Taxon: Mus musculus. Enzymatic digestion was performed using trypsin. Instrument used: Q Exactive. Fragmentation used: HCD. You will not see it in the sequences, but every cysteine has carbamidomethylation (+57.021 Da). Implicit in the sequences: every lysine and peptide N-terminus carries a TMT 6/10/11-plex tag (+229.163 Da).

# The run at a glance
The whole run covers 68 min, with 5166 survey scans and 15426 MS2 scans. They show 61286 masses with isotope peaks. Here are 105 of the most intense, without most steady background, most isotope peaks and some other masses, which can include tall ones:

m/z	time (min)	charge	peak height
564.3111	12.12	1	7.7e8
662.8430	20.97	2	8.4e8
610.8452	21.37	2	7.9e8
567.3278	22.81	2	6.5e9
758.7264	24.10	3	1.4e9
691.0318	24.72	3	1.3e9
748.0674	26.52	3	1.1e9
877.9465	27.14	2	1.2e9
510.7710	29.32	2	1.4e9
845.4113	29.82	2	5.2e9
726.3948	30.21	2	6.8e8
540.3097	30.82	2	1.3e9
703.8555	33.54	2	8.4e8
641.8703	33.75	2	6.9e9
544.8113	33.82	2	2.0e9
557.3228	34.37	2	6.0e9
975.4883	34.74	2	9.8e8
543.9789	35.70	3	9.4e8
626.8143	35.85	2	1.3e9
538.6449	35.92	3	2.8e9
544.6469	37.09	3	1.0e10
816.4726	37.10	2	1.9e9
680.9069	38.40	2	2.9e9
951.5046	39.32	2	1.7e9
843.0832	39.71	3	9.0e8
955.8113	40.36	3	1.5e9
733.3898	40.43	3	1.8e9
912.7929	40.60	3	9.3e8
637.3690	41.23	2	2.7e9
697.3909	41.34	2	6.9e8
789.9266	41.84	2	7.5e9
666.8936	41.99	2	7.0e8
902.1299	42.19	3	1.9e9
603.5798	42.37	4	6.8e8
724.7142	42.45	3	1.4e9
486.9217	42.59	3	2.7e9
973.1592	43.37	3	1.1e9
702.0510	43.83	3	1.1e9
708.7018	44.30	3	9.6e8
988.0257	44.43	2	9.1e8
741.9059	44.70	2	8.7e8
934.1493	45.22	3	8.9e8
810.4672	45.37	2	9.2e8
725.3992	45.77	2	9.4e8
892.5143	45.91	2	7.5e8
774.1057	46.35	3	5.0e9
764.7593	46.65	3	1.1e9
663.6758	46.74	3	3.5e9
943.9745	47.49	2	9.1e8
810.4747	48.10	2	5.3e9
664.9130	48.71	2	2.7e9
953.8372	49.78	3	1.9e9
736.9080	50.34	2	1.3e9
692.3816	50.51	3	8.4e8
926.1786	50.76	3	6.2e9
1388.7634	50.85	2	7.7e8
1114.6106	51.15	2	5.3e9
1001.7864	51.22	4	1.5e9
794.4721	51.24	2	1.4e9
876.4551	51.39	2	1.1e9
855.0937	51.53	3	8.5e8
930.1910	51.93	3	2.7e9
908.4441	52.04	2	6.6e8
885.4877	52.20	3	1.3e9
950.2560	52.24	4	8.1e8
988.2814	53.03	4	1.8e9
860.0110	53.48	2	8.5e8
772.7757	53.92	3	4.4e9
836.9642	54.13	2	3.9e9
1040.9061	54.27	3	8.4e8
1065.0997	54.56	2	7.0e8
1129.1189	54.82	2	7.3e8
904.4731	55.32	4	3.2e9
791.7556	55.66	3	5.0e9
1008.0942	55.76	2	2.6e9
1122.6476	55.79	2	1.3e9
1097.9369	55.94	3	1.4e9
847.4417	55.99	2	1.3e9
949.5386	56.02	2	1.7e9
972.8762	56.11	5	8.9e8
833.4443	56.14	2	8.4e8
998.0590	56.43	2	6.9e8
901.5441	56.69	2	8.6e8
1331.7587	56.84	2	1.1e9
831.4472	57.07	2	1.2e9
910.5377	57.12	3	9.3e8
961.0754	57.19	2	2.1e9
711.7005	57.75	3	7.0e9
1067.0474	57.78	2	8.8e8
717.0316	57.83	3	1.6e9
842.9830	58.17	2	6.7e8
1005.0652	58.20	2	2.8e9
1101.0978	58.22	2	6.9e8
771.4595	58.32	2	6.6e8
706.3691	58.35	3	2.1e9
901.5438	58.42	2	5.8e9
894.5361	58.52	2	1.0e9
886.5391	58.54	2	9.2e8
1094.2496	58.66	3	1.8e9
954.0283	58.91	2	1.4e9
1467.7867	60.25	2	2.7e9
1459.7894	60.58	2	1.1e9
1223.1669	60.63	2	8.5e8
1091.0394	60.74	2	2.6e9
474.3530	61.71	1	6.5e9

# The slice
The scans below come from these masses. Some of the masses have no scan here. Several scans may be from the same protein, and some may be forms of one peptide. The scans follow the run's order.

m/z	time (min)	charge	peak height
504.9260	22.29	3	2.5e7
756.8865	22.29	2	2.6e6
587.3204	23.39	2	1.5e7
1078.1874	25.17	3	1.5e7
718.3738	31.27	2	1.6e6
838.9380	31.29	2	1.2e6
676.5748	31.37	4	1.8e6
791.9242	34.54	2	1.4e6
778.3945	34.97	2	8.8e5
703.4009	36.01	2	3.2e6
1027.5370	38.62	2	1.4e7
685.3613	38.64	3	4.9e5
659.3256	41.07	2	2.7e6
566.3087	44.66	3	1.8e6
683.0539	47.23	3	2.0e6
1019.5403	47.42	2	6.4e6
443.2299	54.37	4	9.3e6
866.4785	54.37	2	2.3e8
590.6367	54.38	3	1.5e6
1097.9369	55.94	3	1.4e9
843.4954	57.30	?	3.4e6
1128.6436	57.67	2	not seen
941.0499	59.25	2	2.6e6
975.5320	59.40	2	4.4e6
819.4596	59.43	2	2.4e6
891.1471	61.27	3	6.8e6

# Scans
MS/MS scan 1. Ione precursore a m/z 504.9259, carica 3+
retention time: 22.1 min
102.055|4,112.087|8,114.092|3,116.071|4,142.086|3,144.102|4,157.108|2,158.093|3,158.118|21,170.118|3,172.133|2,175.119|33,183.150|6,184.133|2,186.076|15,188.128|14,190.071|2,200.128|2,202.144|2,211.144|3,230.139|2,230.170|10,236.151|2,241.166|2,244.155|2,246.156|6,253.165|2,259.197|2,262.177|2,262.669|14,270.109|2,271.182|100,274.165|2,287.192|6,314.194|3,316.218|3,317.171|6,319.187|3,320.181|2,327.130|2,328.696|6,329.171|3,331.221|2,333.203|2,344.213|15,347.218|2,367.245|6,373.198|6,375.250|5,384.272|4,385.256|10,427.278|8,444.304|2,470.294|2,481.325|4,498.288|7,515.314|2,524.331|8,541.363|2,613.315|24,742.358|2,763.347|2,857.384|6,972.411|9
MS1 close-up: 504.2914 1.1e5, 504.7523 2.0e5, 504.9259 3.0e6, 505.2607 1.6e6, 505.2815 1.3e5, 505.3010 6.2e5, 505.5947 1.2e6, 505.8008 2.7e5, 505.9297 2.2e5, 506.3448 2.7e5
Ranking:
- GGPGDEDDPLRR	very high
Assigned peaks:
102.055 → immonium E
112.087 → immonium R-NH3
157.108 → y1-H2O
158.093 → y1-NH3
175.119 → y1
183.150 → PL-CO internal
211.144 → PL internal
230.170 → cleaved tag
259.197 → a1
262.669 → y4-NH3 2+
270.109 → PGD internal
271.182 → y4 2+
287.192 → b1
314.194 → y2-NH3
316.218 → a2
320.181 → y5-NH3 2+
327.130 → GPGD internal
328.696 → y5 2+
331.221 → y2
344.213 → b2
367.245 → PLR internal
427.278 → y3-NH3
444.304 → y3
470.294 → a4
498.288 → b4
524.331 → y4-NH3
541.363 → y4
613.315 → b5
742.358 → b6
857.384 → b7
972.411 → b8

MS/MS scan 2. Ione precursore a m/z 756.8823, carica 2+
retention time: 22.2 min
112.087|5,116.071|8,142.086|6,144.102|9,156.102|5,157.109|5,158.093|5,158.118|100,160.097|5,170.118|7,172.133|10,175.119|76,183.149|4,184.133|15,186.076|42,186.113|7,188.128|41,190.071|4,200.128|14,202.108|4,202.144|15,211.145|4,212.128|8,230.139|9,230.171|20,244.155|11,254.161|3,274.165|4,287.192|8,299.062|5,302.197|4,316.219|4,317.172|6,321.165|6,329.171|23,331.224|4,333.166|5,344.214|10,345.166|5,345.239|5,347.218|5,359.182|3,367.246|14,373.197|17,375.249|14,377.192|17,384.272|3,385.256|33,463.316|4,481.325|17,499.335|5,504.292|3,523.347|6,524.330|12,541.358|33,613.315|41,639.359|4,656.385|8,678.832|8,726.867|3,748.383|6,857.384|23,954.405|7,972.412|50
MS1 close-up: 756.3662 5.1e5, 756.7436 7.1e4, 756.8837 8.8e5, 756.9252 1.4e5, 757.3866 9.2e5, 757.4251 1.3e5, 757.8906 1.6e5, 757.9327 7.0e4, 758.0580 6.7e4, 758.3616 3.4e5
The same neutral mass as scan 1, at another charge and at about the same time. Recurring here: that scan's b1, b2, b5, b7, b8, y1, y2 and y4.
Ranking:
- GGPGDEDDPLRR	very high
Assigned peaks:
112.087 → immonium R-NH3
157.109 → y1-H2O
158.093 → y1-NH3
175.119 → y1
230.171 → cleaved tag
287.192 → b1
316.219 → a2
331.224 → y2
344.214 → b2
367.246 → PLR internal
523.347 → y4-H2O
524.330 → y4-NH3
541.358 → y4
613.315 → b5
639.359 → y5-NH3
656.385 → y5
857.384 → b7
954.405 → b8-H2O
972.412 → b8

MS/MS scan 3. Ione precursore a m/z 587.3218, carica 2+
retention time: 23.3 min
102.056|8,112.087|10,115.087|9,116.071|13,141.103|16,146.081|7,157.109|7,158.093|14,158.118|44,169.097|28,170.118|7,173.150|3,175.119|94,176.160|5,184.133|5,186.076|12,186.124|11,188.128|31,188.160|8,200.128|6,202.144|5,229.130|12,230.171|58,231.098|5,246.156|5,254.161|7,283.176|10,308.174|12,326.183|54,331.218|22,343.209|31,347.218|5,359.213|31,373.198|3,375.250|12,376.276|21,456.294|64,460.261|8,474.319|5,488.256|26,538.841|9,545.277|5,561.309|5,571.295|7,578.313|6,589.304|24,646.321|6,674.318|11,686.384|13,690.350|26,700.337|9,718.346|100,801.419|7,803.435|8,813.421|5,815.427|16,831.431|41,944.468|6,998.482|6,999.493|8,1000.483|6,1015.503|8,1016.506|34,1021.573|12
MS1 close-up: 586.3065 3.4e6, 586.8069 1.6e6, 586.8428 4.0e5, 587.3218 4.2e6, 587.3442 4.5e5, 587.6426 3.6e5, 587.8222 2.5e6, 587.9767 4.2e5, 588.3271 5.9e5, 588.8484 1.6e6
Ranking:
- EETEIPAR	very high
Assigned peaks:
102.056 → immonium E
112.087 → immonium R-NH3
141.103 → PA-CO internal
157.109 → y1-H2O
158.093 → y1-NH3
169.097 → PA internal
175.119 → y1
229.130 → y2-NH3
230.171 → cleaved tag
231.098 → ET internal
246.156 → y2
326.183 → y3-NH3
331.218 → a1
343.209 → y3
359.213 → b1
456.294 → y4
460.261 → a2
488.256 → b2
561.309 → a3
571.295 → b3-H2O
578.313 → precursor-H2O 2+
589.304 → b3
686.384 → y6
690.350 → a4
700.337 → b4-H2O
718.346 → b4
803.435 → a5
813.421 → b5-H2O
815.427 → y7
831.431 → b5

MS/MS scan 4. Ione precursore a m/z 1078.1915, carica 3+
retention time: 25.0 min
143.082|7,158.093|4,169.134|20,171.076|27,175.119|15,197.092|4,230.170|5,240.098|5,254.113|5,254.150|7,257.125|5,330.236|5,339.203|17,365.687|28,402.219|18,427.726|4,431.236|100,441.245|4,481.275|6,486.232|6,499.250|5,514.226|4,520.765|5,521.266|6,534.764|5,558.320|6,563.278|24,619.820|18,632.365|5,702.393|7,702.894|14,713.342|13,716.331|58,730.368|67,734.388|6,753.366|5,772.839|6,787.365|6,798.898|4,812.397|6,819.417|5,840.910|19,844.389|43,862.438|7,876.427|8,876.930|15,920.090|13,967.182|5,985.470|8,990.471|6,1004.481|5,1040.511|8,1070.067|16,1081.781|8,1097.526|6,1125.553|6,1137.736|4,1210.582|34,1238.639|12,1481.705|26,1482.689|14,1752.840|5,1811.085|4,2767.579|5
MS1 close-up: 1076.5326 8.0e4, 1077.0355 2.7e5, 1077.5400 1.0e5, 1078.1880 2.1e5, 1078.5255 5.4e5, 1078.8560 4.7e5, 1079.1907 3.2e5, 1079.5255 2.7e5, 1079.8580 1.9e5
Ranking:
- GDRGDP[+15.9949]GPAGLP[+15.9949]GSQGAP[+15.9949]GTP[+15.9949]GPVGAP[+15.9949]GDAGQR	moderate
Assigned peaks:
143.082 → P[+15.9949]G-CO internal
158.093 → y1-NH3
171.076 → P[+15.9949]G internal
175.119 → y1
230.170 → cleaved tag
254.150 → GPV internal
257.125 → QGA internal
339.203 → PAGL internal
365.687 → b5 2+
402.219 → b2
431.236 → y4
499.250 → b8 2+
514.226 → P[+15.9949]GSQGA internal
520.765 → y11 2+
521.266 → y11 2+ iso1
534.764 → b9 2+
558.320 → b3
563.278 → b10 2+
619.820 → b11 2+
713.342 → b5-NH3
716.331 → y7
730.368 → b5
787.365 → y8
812.397 → b15 2+
840.910 → b16 2+
844.389 → y9
876.427 → b17 2+
876.930 → b17 2+ iso1
1040.511 → y11
1097.526 → y12
1125.553 → b10
1210.582 → y13
1238.639 → b11
1481.705 → y16

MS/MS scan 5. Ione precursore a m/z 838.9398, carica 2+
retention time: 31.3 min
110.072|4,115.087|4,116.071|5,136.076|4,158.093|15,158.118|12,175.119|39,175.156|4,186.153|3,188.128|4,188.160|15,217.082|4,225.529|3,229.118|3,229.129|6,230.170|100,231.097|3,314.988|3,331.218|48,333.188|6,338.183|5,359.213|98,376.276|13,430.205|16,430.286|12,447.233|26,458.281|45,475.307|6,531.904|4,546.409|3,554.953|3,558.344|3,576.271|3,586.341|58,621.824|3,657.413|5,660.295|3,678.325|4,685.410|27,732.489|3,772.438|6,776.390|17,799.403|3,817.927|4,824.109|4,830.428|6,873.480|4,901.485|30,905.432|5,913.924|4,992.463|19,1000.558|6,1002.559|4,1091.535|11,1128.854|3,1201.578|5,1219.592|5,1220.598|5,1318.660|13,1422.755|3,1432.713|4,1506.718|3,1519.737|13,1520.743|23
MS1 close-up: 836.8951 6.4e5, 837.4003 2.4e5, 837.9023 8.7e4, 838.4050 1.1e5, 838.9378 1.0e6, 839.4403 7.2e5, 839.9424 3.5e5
Ranking:
- EVQVSEVTENSAR	very high
Assigned peaks:
158.093 → y1-NH3
175.119 → y1
217.082 → SE internal
229.118 → EV internal
229.129 → y2-NH3
230.170 → cleaved tag
231.097 → TE internal
331.218 → a1
333.188 → y3
359.213 → b1
430.205 → y4-NH3
430.286 → a2
447.233 → y4
458.281 → b2
558.344 → a3
576.271 → y5
586.341 → b3
657.413 → a4
660.295 → y6-NH3
685.410 → b4
772.438 → b5
776.390 → y7
830.428 → precursor-NH3 2+
901.485 → b6
905.432 → y8
992.463 → y9
1000.558 → b7
1091.535 → y10
1201.578 → y11-H2O
1219.592 → y11
1220.598 → y11 iso1
1318.660 → y12

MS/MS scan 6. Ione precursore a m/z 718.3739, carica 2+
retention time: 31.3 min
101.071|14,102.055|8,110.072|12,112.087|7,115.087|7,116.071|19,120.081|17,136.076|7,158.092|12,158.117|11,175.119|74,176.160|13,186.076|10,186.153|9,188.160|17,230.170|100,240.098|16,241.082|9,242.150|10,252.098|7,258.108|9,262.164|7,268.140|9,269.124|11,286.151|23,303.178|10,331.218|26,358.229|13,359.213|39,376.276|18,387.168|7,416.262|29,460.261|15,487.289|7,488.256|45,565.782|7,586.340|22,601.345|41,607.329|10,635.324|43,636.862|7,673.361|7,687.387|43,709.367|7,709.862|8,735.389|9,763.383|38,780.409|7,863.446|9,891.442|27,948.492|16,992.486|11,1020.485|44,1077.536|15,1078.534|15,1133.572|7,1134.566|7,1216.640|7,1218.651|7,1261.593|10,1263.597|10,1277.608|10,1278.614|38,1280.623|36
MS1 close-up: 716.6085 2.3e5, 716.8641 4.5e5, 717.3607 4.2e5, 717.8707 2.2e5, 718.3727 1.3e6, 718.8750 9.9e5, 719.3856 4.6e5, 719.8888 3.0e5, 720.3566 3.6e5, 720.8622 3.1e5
Ranking:
- EEFQQEIQR	very high
Assigned peaks:
101.071 → immonium Q
102.055 → immonium E
112.087 → immonium R-NH3
120.081 → immonium F
158.092 → y1-NH3
175.119 → y1
230.170 → cleaved tag
240.098 → QE-H2O internal
242.150 → IQ internal
258.108 → QE internal
286.151 → y2-NH3
303.178 → y2
331.218 → a1
359.213 → b1
416.262 → y3
460.261 → a2
488.256 → b2
607.329 → a3
635.324 → b3
673.361 → y5
709.367 → precursor-H2O 2+
709.862 → precursor-NH3 2+
735.389 → a4
763.383 → b4
863.446 → a5
891.442 → b5
948.492 → y7
992.486 → a6
1020.485 → b6
1077.536 → y8
1078.534 → y8 iso1
1133.572 → b7
1134.566 → b7 iso1

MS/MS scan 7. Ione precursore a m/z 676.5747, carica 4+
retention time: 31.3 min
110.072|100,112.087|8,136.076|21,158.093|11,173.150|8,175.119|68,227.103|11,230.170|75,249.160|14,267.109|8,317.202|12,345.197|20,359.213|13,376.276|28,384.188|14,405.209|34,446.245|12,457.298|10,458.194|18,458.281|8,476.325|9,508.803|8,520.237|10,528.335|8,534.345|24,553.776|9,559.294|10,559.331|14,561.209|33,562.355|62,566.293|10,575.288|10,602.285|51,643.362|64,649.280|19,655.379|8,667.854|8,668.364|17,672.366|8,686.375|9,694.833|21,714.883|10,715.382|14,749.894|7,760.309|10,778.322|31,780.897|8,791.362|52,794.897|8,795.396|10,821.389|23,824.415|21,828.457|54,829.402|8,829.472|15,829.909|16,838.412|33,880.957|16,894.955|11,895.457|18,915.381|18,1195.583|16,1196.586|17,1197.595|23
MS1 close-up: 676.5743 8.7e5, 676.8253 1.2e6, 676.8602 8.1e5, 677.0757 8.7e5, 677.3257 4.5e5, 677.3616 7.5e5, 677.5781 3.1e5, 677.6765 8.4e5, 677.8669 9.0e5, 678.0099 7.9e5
Ranking:
- DLTLSTRPEEGCSLHEEDTQ[+0.9840]R	very high
Assigned peaks:
110.072 → immonium H
112.087 → immonium R-NH3
158.093 → y1-NH3
175.119 → y1
230.170 → cleaved tag
317.202 → a1
345.197 → b1
405.209 → y3
458.194 → y7 2+
458.281 → b2
508.803 → b7 2+
520.237 → y4
559.331 → b3
649.280 → y5
686.375 → b10 2+
714.883 → b11 2+
715.382 → b11 2+ iso1
760.309 → y6-H2O
778.322 → y6
794.897 → b12 2+
795.396 → b12 2+ iso1
829.402 → b13-H2O 2+
829.909 → b13-H2O 2+ iso1
838.412 → b13 2+
894.955 → b14 2+
895.457 → b14 2+ iso1
915.381 → y7

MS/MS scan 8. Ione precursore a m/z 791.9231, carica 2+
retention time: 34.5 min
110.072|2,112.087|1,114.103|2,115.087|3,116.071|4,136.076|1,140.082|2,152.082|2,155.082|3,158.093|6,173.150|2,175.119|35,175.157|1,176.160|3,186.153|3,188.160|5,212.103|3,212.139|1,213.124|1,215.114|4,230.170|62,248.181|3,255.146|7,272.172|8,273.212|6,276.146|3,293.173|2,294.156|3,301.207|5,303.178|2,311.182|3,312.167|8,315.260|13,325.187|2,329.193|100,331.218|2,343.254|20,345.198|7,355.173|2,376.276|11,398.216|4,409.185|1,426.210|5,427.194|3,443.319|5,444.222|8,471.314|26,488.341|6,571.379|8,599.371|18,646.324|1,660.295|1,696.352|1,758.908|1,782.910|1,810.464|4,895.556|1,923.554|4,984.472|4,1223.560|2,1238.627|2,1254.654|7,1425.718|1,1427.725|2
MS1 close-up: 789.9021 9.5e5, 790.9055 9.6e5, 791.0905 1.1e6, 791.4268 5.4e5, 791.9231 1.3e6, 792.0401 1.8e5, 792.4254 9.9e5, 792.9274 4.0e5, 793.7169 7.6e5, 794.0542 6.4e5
Ranking:
- LQQPNLSEN[+0.9840]GPR	very high
Assigned peaks:
112.087 → immonium R-NH3
155.082 → GP internal
158.093 → y1-NH3
175.119 → y1
212.103 → PN internal
230.170 → cleaved tag
255.146 → y2-NH3
272.172 → y2
311.182 → y3-H2O
312.167 → y3-NH3
315.260 → a1
325.187 → PNL internal
329.193 → y3
343.254 → b1
426.210 → y4-H2O
427.194 → y4-NH3
443.319 → a2
444.222 → y4
471.314 → b2
571.379 → a3
599.371 → b3
660.295 → y6
810.464 → b5
895.556 → a6
923.554 → b6
984.472 → y9
1223.560 → y11-NH3
1254.654 → b9

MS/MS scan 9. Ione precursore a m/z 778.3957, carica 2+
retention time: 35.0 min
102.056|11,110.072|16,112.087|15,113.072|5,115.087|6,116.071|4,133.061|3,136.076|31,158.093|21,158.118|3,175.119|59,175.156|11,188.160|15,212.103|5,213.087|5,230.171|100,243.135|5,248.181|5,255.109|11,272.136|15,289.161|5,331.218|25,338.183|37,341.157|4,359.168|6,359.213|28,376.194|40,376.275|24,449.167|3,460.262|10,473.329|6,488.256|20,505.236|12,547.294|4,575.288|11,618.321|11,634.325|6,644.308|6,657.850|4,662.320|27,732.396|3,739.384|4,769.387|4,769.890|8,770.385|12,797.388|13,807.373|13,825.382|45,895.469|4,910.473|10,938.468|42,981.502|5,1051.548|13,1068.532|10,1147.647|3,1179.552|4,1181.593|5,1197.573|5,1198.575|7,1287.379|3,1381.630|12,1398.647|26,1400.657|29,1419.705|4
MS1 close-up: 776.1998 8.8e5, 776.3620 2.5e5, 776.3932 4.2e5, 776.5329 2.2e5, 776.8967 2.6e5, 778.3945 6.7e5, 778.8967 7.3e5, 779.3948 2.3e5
Ranking:
- EESSYLLESNR	very high
Assigned peaks:
102.056 → immonium E
112.087 → immonium R-NH3
136.076 → immonium Y
158.093 → y1-NH3
175.119 → y1
230.171 → cleaved tag
243.135 → LE internal
272.136 → y2-NH3
289.161 → y2
331.218 → a1
359.168 → y3-NH3
359.213 → b1
376.194 → y3
460.262 → a2
488.256 → b2
505.236 → y4
547.294 → a3
575.288 → b3
618.321 → y5
634.325 → a4
644.308 → b4-H2O
662.320 → b4
769.387 → precursor-H2O 2+
797.388 → a5
807.373 → b5-H2O
825.382 → b5
910.473 → a6
938.468 → b6
981.502 → y8
1051.548 → b7
1068.532 → y9
1197.573 → y10
1198.575 → y10 iso1

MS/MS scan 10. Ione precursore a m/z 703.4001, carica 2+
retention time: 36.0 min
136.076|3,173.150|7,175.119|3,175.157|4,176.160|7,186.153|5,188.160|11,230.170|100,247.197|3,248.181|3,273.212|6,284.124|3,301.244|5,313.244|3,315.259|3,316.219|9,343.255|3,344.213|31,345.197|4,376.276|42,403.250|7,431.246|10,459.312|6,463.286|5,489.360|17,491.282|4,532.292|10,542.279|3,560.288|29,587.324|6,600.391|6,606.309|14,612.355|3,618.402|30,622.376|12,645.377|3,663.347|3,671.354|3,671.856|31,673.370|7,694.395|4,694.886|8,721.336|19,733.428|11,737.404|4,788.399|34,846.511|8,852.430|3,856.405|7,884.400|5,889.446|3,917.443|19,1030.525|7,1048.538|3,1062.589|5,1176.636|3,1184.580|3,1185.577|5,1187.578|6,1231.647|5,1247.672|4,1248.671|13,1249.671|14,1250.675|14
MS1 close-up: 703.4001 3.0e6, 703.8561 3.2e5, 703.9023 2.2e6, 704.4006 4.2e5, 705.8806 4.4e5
Ranking:
- NSEIDELK	very high
Assigned peaks:
230.170 → cleaved tag
316.219 → a1
344.213 → b1
376.276 → y1
403.250 → a2
431.246 → b2
489.360 → y2
532.292 → a3
542.279 → b3-H2O
560.288 → b3
600.391 → y3-H2O
618.402 → y3
645.377 → a4
673.370 → b4
694.395 → precursor-H2O 2+
694.886 → precursor-NH3 2+
733.428 → y4
788.399 → b5
846.511 → y5
889.446 → a6
917.443 → b6
1030.525 → b7
1062.589 → y7

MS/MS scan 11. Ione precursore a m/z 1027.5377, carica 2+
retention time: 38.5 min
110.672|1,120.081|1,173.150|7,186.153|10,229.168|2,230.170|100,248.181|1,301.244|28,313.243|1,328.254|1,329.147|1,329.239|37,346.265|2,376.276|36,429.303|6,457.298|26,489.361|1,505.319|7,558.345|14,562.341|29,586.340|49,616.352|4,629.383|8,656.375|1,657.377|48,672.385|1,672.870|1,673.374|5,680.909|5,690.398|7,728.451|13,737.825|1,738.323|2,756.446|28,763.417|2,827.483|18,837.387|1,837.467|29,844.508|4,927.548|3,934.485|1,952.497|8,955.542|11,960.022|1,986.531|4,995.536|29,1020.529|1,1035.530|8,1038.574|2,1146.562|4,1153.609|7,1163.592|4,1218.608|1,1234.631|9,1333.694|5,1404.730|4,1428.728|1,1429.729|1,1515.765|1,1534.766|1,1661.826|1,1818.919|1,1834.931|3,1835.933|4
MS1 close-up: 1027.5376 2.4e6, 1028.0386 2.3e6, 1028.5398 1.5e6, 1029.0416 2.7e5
Ranking:
- VQEAVAQM[+15.9949]DFQGEK	very high
Assigned peaks:
120.081 → immonium F
230.170 → cleaved tag
301.244 → a1
329.147 → QEA internal
329.239 → b1
376.276 → y1
429.303 → a2
457.298 → b2
505.319 → y2
558.345 → a3
562.341 → y3
586.340 → b3
629.383 → a4
657.377 → b4
672.385 → y4-H2O
673.374 → y4-NH3
690.398 → y4
728.451 → a5
756.446 → b5
827.483 → b6
837.467 → y5
927.548 → a7
934.485 → y6-H2O
952.497 → y6
955.542 → b7
995.536 → precursor-CH4SO 2+
1035.530 → y7-CH4SO
1038.574 → b8-CH4SO
1153.609 → b9-CH4SO
1163.592 → y8-CH4SO
1234.631 → y9-CH4SO
1333.694 → y10-CH4SO
1404.730 → y11-CH4SO
1428.728 → b11-CH4SO
1429.729 → b11-CH4SO iso1
1661.826 → y13-CH4SO

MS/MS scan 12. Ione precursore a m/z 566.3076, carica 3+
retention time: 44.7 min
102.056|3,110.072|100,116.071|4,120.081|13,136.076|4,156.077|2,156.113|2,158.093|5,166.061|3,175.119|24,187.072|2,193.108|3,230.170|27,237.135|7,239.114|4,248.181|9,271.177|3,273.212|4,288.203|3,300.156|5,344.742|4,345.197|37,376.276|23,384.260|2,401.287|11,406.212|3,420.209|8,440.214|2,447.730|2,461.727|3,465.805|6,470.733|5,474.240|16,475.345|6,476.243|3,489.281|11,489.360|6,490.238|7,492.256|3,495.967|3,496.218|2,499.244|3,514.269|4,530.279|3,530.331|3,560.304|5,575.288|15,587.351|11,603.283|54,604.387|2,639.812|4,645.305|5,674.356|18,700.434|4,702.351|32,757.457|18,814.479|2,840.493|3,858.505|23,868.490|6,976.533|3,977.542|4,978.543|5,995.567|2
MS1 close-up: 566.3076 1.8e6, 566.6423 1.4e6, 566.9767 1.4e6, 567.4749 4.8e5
Ranking:
- DEEVHTGLGELLR	very high
Assigned peaks:
102.056 → immonium E
110.072 → immonium H
158.093 → y1-NH3
175.119 → y1
187.072 → GE internal
230.170 → cleaved tag
237.135 → VH internal
239.114 → HT internal
271.177 → y2-NH3
288.203 → y2
300.156 → LGE internal
345.197 → b1
384.260 → y3-NH3
401.287 → y3
420.209 → b5 2+
461.727 → b6-H2O 2+
470.733 → b6 2+
474.240 → b2
489.281 → y9-H2O 2+
490.238 → b7-H2O 2+
499.244 → b7 2+
530.331 → y4
560.304 → precursor-H2O 3+
575.288 → a3
587.351 → y5
603.283 → b3
639.812 → b10-H2O 2+
674.356 → a4
700.434 → y6
702.351 → b4
757.457 → y7
840.493 → y8-H2O
858.505 → y8
978.543 → y9-NH3
995.567 → y9

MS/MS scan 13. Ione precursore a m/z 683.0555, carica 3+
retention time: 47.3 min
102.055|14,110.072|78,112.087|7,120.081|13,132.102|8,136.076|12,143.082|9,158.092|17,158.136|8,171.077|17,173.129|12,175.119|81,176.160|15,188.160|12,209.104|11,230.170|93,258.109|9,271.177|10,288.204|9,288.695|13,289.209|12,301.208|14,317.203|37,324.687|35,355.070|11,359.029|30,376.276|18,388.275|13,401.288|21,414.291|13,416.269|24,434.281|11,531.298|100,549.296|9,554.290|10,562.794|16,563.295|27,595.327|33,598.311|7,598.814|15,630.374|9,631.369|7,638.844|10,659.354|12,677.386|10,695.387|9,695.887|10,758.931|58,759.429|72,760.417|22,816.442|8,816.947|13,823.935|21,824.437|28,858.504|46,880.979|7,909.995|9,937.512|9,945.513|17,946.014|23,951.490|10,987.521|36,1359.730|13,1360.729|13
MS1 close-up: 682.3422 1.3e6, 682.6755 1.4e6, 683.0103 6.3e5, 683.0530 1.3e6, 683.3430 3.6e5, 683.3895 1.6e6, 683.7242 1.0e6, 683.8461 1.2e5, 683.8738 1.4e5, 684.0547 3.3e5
Ranking:
- SVDGKEDSIQELLR	very high
Assigned peaks:
102.055 → immonium E
112.087 → immonium R-NH3
158.092 → y1-NH3
175.119 → y1
230.170 → cleaved tag
258.109 → QE internal
271.177 → y2-NH3
288.204 → y2
289.209 → a1
317.203 → b1
388.275 → a2
401.288 → y3
416.269 → b2
531.298 → b3
595.327 → b7 2+
638.844 → b8 2+
659.354 → DGKE internal
695.387 → b9 2+
695.887 → b9 2+ iso1
758.931 → y11 2+
759.429 → y11 2+ iso1
816.442 → y12 2+
816.947 → y12 2+ iso1
823.935 → b11 2+
824.437 → b11 2+ iso1
858.504 → y7

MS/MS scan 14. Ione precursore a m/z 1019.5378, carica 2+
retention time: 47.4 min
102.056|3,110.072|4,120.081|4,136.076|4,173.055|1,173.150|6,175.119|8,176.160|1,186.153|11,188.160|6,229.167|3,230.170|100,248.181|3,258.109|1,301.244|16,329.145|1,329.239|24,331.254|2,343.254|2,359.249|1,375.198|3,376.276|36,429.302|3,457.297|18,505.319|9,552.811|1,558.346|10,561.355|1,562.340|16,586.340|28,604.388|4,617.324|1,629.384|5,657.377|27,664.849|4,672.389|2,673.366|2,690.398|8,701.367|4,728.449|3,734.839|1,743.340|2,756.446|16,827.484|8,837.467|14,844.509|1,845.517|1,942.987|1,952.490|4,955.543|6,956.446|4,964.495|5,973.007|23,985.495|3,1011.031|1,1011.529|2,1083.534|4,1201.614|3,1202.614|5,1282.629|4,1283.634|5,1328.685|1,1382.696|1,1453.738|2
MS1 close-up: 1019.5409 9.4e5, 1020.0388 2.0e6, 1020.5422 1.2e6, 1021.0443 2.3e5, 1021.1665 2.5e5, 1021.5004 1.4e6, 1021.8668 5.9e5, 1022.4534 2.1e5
Compared with scan 11, this peptide measures about 16.00 Da lighter. Shared peaks include scan 11's b6, b7, y1, y2, y3, y4, y5 and y6.
Ranking:
- VQEAVAQMDFQGEK	very high
Assigned peaks:
102.056 → immonium E
120.081 → immonium F
230.170 → cleaved tag
258.109 → QE internal
301.244 → a1
329.145 → QEA internal
329.239 → b1
359.249 → y1-NH3
376.276 → y1
429.302 → a2
457.297 → b2
505.319 → y2
558.346 → a3
562.340 → y3
586.340 → b3
629.384 → a4
657.377 → b4
672.389 → y4-H2O
673.366 → y4-NH3
690.398 → y4
728.449 → a5
756.446 → b5
827.484 → b6
837.467 → y5
952.490 → y6
955.543 → b7
1011.031 → precursor-NH3 2+
1011.529 → precursor-NH3 2+ iso1
1083.534 → y7
1201.614 → b9
1202.614 → b9 iso1
1282.629 → y9
1283.634 → y9 iso1

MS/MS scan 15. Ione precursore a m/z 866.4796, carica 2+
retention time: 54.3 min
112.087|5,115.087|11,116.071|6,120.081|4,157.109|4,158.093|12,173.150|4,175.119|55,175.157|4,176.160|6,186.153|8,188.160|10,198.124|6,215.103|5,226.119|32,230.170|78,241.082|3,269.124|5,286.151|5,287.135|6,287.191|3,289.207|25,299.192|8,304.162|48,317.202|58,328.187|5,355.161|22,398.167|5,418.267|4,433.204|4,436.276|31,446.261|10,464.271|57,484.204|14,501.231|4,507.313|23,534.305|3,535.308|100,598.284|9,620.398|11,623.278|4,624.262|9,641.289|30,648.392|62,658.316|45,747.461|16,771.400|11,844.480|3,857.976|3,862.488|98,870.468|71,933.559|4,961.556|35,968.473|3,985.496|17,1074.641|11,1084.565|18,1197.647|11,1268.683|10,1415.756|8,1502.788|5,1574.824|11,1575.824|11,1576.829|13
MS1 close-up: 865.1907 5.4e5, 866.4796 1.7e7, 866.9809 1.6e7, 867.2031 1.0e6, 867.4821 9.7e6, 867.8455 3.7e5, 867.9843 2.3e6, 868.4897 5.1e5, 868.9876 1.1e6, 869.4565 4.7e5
Ranking:
- SFAIVDVIPQEER	very high
Assigned peaks:
112.087 → immonium R-NH3
120.081 → immonium F
157.109 → y1-H2O
158.093 → y1-NH3
175.119 → y1
198.124 → PQ-CO internal
215.103 → VD internal
226.119 → PQ internal
230.170 → cleaved tag
286.151 → y2-H2O
287.135 → y2-NH3
289.207 → a1
304.162 → y2
317.202 → b1
328.187 → IVD internal
355.161 → PQE internal
433.204 → y3
436.276 → a2
446.261 → b2-H2O
464.271 → b2
484.204 → PQEE internal
507.313 → a3
535.308 → b3
620.398 → a4
641.289 → y5-NH3
648.392 → b4
658.316 → y5
747.461 → b5
771.400 → y6
844.480 → b6-H2O
862.488 → b6
870.468 → y7
933.559 → a7
961.556 → b7
968.473 → y8-NH3
985.496 → y8
1074.641 → b8
1084.565 → y9
1197.647 → y10
1268.683 → y11
1415.756 → y12

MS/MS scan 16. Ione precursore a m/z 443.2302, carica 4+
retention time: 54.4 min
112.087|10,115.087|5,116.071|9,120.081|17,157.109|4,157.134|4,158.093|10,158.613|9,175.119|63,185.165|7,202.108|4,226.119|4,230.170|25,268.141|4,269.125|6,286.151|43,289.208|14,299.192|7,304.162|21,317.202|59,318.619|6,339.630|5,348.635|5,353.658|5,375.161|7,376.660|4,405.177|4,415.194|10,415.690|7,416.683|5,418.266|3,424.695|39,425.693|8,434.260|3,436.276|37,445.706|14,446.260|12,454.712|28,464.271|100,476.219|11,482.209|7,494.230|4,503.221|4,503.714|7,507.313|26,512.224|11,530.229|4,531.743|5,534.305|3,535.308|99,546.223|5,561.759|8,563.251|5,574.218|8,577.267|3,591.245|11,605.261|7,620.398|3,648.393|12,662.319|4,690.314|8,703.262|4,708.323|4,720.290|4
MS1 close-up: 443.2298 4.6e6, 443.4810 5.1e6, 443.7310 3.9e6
Compared with scan 15, this peptide measures about 37.95 Da heavier. Recurring here: scan 15's b1, b2, b3, b4, y1 and y2.
Ranking:
- SFAIVDVIPQEER plus a calcium ion in place of two protons (+37.947 Da), site not determined	high
Assigned peaks:
112.087 → immonium R-NH3
120.081 → immonium F
157.109 → y1-H2O
158.093 → y1-NH3
175.119 → y1
226.119 → PQ internal
230.170 → cleaved tag
286.151 → y2-H2O
289.208 → a1
304.162 → y2
317.202 → b1
339.630 → y5-H2O 2+
348.635 → y5 2+
405.177 → y6 2+
436.276 → a2
445.706 → y7-H2O 2+
446.260 → b2-H2O
454.712 → y7 2+
464.271 → b2
503.221 → y8-H2O 2+
503.714 → y8-NH3 2+
507.313 → a3
512.224 → y8 2+
535.308 → b3
561.759 → y9 2+
620.398 → a4
648.393 → b4

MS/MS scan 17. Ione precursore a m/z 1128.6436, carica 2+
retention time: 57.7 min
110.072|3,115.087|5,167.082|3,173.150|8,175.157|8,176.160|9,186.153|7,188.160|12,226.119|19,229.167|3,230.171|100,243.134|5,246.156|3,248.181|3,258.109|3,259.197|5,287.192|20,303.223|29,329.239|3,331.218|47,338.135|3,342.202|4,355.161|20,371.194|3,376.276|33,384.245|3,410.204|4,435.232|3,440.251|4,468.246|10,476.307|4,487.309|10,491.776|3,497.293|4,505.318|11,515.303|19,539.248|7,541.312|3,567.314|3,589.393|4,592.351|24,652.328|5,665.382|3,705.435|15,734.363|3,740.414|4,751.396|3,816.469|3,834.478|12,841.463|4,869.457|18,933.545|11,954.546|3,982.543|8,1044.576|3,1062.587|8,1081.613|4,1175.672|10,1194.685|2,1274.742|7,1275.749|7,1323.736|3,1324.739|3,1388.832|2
Ranking:
- TPSPQEIVLEVELSEK	very high
Assigned peaks:
226.119 → PQ internal
230.171 → cleaved tag
243.134 → EI internal
258.109 → QE internal
303.223 → a1
331.218 → b1
342.202 → EIV internal
355.161 → PQE internal
371.194 → QEI internal
376.276 → y1
410.204 → PSPQ internal
468.246 → PQEI internal
487.309 → a3
497.293 → b3-H2O
505.318 → y2
515.303 → b3
539.248 → PSPQE internal
567.314 → PQEIV internal
592.351 → y3
652.328 → PSPQEI internal
705.435 → y4
740.414 → b5
816.469 → y5-H2O
834.478 → y5
841.463 → a6
869.457 → b6
933.545 → y6
954.546 → a7
982.543 → b7
1044.576 → y7-H2O
1062.587 → y7
1081.613 → b8
1175.672 → y8
1194.685 → b9
1274.742 → y9
1275.749 → y9 iso1
1323.736 → b10
1324.739 → b10 iso1

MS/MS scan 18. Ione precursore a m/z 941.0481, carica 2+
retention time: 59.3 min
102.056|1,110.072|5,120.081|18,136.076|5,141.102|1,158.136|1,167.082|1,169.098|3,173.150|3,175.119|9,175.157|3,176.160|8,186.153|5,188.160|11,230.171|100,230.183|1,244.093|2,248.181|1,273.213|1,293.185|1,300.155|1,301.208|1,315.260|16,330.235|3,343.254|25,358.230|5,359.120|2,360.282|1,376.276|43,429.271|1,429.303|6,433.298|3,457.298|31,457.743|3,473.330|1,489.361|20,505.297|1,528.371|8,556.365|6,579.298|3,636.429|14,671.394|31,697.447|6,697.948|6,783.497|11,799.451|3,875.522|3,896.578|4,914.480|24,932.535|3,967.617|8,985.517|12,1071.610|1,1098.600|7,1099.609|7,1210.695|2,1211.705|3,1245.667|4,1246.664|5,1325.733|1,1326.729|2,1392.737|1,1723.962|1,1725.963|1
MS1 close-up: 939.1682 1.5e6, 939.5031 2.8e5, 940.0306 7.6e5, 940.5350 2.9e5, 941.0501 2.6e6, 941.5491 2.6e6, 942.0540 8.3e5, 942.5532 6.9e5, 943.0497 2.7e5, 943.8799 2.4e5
Ranking:
- LNVDQDALFFLK	very high
Assigned peaks:
120.081 → immonium F
230.171 → cleaved tag
244.093 → DQ internal
300.155 → DAL internal
315.260 → a1
343.254 → b1
359.120 → DQD internal
376.276 → y1
429.303 → a2
457.298 → b2
489.361 → y2
528.371 → a3
556.365 → b3
636.429 → y3
671.394 → b4
783.497 → y4
799.451 → b5
896.578 → y5
914.480 → b6
932.535 → precursor-NH3 2+
967.617 → y6
985.517 → b7
1098.600 → b8
1099.609 → b8 iso1
1210.695 → y8
1245.667 → b9
1246.664 → b9 iso1
1325.733 → y9
1326.729 → y9 iso1
1392.737 → b10

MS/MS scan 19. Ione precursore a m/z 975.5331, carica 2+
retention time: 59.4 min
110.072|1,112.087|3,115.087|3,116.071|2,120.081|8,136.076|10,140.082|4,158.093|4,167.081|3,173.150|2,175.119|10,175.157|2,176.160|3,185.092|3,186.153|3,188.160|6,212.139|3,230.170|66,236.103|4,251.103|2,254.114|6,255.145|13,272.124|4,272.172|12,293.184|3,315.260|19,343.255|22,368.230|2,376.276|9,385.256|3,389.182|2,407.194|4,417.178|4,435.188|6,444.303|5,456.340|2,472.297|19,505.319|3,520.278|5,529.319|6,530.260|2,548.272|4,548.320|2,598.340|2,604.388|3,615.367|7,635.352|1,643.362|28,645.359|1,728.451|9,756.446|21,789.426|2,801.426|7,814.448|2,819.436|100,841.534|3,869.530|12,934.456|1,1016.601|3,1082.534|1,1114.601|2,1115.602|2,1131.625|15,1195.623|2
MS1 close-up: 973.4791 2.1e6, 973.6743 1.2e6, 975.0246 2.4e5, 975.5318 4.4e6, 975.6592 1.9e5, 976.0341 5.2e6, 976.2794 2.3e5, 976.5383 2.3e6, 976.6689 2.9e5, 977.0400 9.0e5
Ranking:
- IEGNLIFDPSSYLPR	very high
Assigned peaks:
112.087 → immonium R-NH3
120.081 → immonium F
136.076 → immonium Y
158.093 → y1-NH3
167.081 → PS-H2O internal
175.119 → y1
185.092 → PS internal
230.170 → cleaved tag
251.103 → SY internal
254.114 → PSS-H2O internal
255.145 → y2-NH3
272.124 → PSS internal
272.172 → y2
315.260 → a1
343.255 → b1
368.230 → y3-NH3
385.256 → y3
435.188 → PSSY internal
444.303 → a2
472.297 → b2
529.319 → b3
548.272 → PSSYL internal
548.320 → y4
615.367 → a4
635.352 → y5
643.362 → b4
728.451 → a5
756.446 → b5
801.426 → y7-H2O
819.436 → y7
841.534 → a6
869.530 → b6
934.456 → y8
1016.601 → b7
1114.601 → b8-NH3
1115.602 → b8-NH3 iso1
1131.625 → b8

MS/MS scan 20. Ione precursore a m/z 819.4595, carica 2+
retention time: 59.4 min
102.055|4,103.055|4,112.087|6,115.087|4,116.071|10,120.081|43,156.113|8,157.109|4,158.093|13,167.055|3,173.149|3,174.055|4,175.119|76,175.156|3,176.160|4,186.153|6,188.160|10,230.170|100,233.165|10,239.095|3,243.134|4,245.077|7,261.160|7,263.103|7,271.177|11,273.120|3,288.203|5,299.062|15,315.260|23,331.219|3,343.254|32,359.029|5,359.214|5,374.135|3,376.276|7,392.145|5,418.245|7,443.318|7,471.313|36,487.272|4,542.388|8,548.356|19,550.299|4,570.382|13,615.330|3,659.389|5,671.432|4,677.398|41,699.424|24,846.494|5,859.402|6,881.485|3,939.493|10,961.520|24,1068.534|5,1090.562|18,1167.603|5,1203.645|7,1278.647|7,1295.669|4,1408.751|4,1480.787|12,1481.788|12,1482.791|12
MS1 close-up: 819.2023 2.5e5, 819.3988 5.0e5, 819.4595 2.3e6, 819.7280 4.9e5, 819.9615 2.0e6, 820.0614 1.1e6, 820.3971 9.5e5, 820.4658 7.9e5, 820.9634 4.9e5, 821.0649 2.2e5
Ranking:
- LQVEFDELFLR	very high
Assigned peaks:
102.055 → immonium E
112.087 → immonium R-NH3
120.081 → immonium F
157.109 → y1-H2O
158.093 → y1-NH3
175.119 → y1
230.170 → cleaved tag
233.165 → LF-CO internal
243.134 → EL internal
245.077 → DE internal
261.160 → LF internal
263.103 → FD internal
271.177 → y2-NH3
288.203 → y2
315.260 → a1
343.254 → b1
374.135 → EFD-H2O internal
392.145 → EFD internal
418.245 → y3-NH3
443.318 → a2
471.313 → b2
542.388 → a3
548.356 → y4
570.382 → b3
659.389 → y5-H2O
671.432 → a4
677.398 → y5
699.424 → b4
846.494 → b5
939.493 → y7
961.520 → b6
1068.534 → y8
1090.562 → b7
1167.603 → y9
1203.645 → b8
1278.647 → y10-NH3
1295.669 → y10

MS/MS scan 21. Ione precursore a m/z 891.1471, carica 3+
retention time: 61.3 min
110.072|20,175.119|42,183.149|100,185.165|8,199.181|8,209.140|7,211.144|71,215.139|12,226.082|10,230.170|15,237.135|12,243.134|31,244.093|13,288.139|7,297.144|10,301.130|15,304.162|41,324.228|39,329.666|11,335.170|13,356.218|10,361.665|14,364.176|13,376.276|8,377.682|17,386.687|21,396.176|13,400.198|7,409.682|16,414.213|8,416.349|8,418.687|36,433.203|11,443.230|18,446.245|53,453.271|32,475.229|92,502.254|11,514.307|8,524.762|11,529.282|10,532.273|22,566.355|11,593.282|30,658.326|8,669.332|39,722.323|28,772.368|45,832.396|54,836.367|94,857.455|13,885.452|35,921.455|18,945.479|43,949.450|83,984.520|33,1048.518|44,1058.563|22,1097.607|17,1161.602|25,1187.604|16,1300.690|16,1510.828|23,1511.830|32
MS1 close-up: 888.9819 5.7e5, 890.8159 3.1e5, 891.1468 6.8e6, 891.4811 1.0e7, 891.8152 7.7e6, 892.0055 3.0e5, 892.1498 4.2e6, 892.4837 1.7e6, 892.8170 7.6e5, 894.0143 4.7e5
Ranking:
- TDM[+15.9949]ENLVLPILEILYHVEER	very high
Assigned peaks:
110.072 → immonium H
175.119 → y1
183.149 → LP-CO internal
209.140 → HV-CO internal
211.144 → LP internal
215.139 → LE-CO internal
226.082 → EN-H2O internal
230.170 → cleaved tag
237.135 → HV internal
243.134 → LE internal
244.093 → EN internal
301.130 → YH internal
304.162 → y2
324.228 → LPI internal
335.170 → y5 2+
356.218 → ILE internal
400.198 → YHV internal
414.213 → LYH internal
433.203 → y3
446.245 → b2
453.271 → PILE internal
529.282 → b3-CH4SO
532.273 → y4
566.355 → PILEI internal
593.282 → b3
658.326 → b4-CH4SO
669.332 → y5
722.323 → b4
772.368 → b5-CH4SO
832.396 → y6
836.367 → b5
885.452 → b6-CH4SO
921.455 → a6
945.479 → y7
949.450 → b6
984.520 → b7-CH4SO
1048.518 → b7
1058.563 → y8
1097.607 → b8-CH4SO
1161.602 → b8
1187.604 → y9
1300.690 → y10
1510.828 → y12
1511.830 → y12 iso1

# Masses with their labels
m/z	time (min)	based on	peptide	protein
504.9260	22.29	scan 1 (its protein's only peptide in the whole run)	GGPGDEDDPLRR	Slc4a1 (rests on one peptide)
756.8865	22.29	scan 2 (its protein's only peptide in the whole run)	GGPGDEDDPLRR	Slc4a1 (rests on one peptide)
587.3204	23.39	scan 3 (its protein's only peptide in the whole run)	EETEIPAR	Cavin3 (rests on one peptide)
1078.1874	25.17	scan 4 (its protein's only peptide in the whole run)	GDRGDP[+15.9949]GPAGLP[+15.9949]GSQGAP[+15.9949]GTP[+15.9949]GPVGAP[+15.9949]GDAGQR (uncertain)	Col5a2, if the peptide is right (rests on one peptide)
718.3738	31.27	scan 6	EEFQQEIQR	Pcnt
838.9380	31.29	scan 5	EVQVSEVTENSAR	Col6a3
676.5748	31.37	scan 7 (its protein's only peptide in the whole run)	DLTLSTRPEEGCSLHEEDTQ[+0.9840]R	Tcap (rests on one peptide)
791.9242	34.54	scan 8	LQQPNLSEN[+0.9840]GPR	Pcnt
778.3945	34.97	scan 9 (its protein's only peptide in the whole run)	EESSYLLESNR	Rufy3 (rests on one peptide)
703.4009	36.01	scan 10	NSEIDELK	Pcnt
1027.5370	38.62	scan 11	VQEAVAQM[+15.9949]DFQGEK	Dmd
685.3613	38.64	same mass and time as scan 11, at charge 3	VQEAVAQM[+15.9949]DFQGEK	Dmd
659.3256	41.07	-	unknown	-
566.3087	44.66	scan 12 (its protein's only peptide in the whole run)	DEEVHTGLGELLR	Serpinh1 (rests on one peptide)
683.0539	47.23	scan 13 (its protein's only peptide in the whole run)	SVDGKEDSIQELLR	Inhca (rests on one peptide)
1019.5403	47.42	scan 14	VQEAVAQMDFQGEK	Dmd
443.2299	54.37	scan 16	SFAIVDVIPQEER with a calcium ion in place of two protons (+37.947 Da) (unlocalised)	Ttn (or a close relative)
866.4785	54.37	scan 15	SFAIVDVIPQEER	Ttn (or a close relative)
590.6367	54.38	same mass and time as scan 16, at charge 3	SFAIVDVIPQEER with a calcium ion in place of two protons (+37.947 Da) (unlocalised)	Ttn (or a close relative)
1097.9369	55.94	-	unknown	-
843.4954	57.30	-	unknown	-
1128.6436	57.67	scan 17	TPSPQEIVLEVELSEK	Ttn (or a close relative)
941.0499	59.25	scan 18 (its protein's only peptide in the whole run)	LNVDQDALFFLK	Atg2a (rests on one peptide)
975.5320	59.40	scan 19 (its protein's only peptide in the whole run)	IEGNLIFDPSSYLPR	Apob (rests on one peptide)
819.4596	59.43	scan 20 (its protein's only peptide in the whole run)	LQVEFDELFLR	Epg5 (rests on one peptide)
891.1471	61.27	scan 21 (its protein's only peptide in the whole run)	TDM[+15.9949]ENLVLPILEILYHVEER	Dym (rests on one peptide)

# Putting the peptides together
- Scans 6, 8 and 10: 3 peptides of Pericentrin (Pcnt, P48725). These scans cover residues 1270-1278, 1436-1443 and 1757-1768 of its 2898 residues.
- Scans 15, 16 and 17: 2 peptides of Isoform 3 of Titin (Ttn, A2ASS6-3). These scans cover residues 5170-5182 and 5208-5223 of its 5508 residues. Each could also come from a close relative.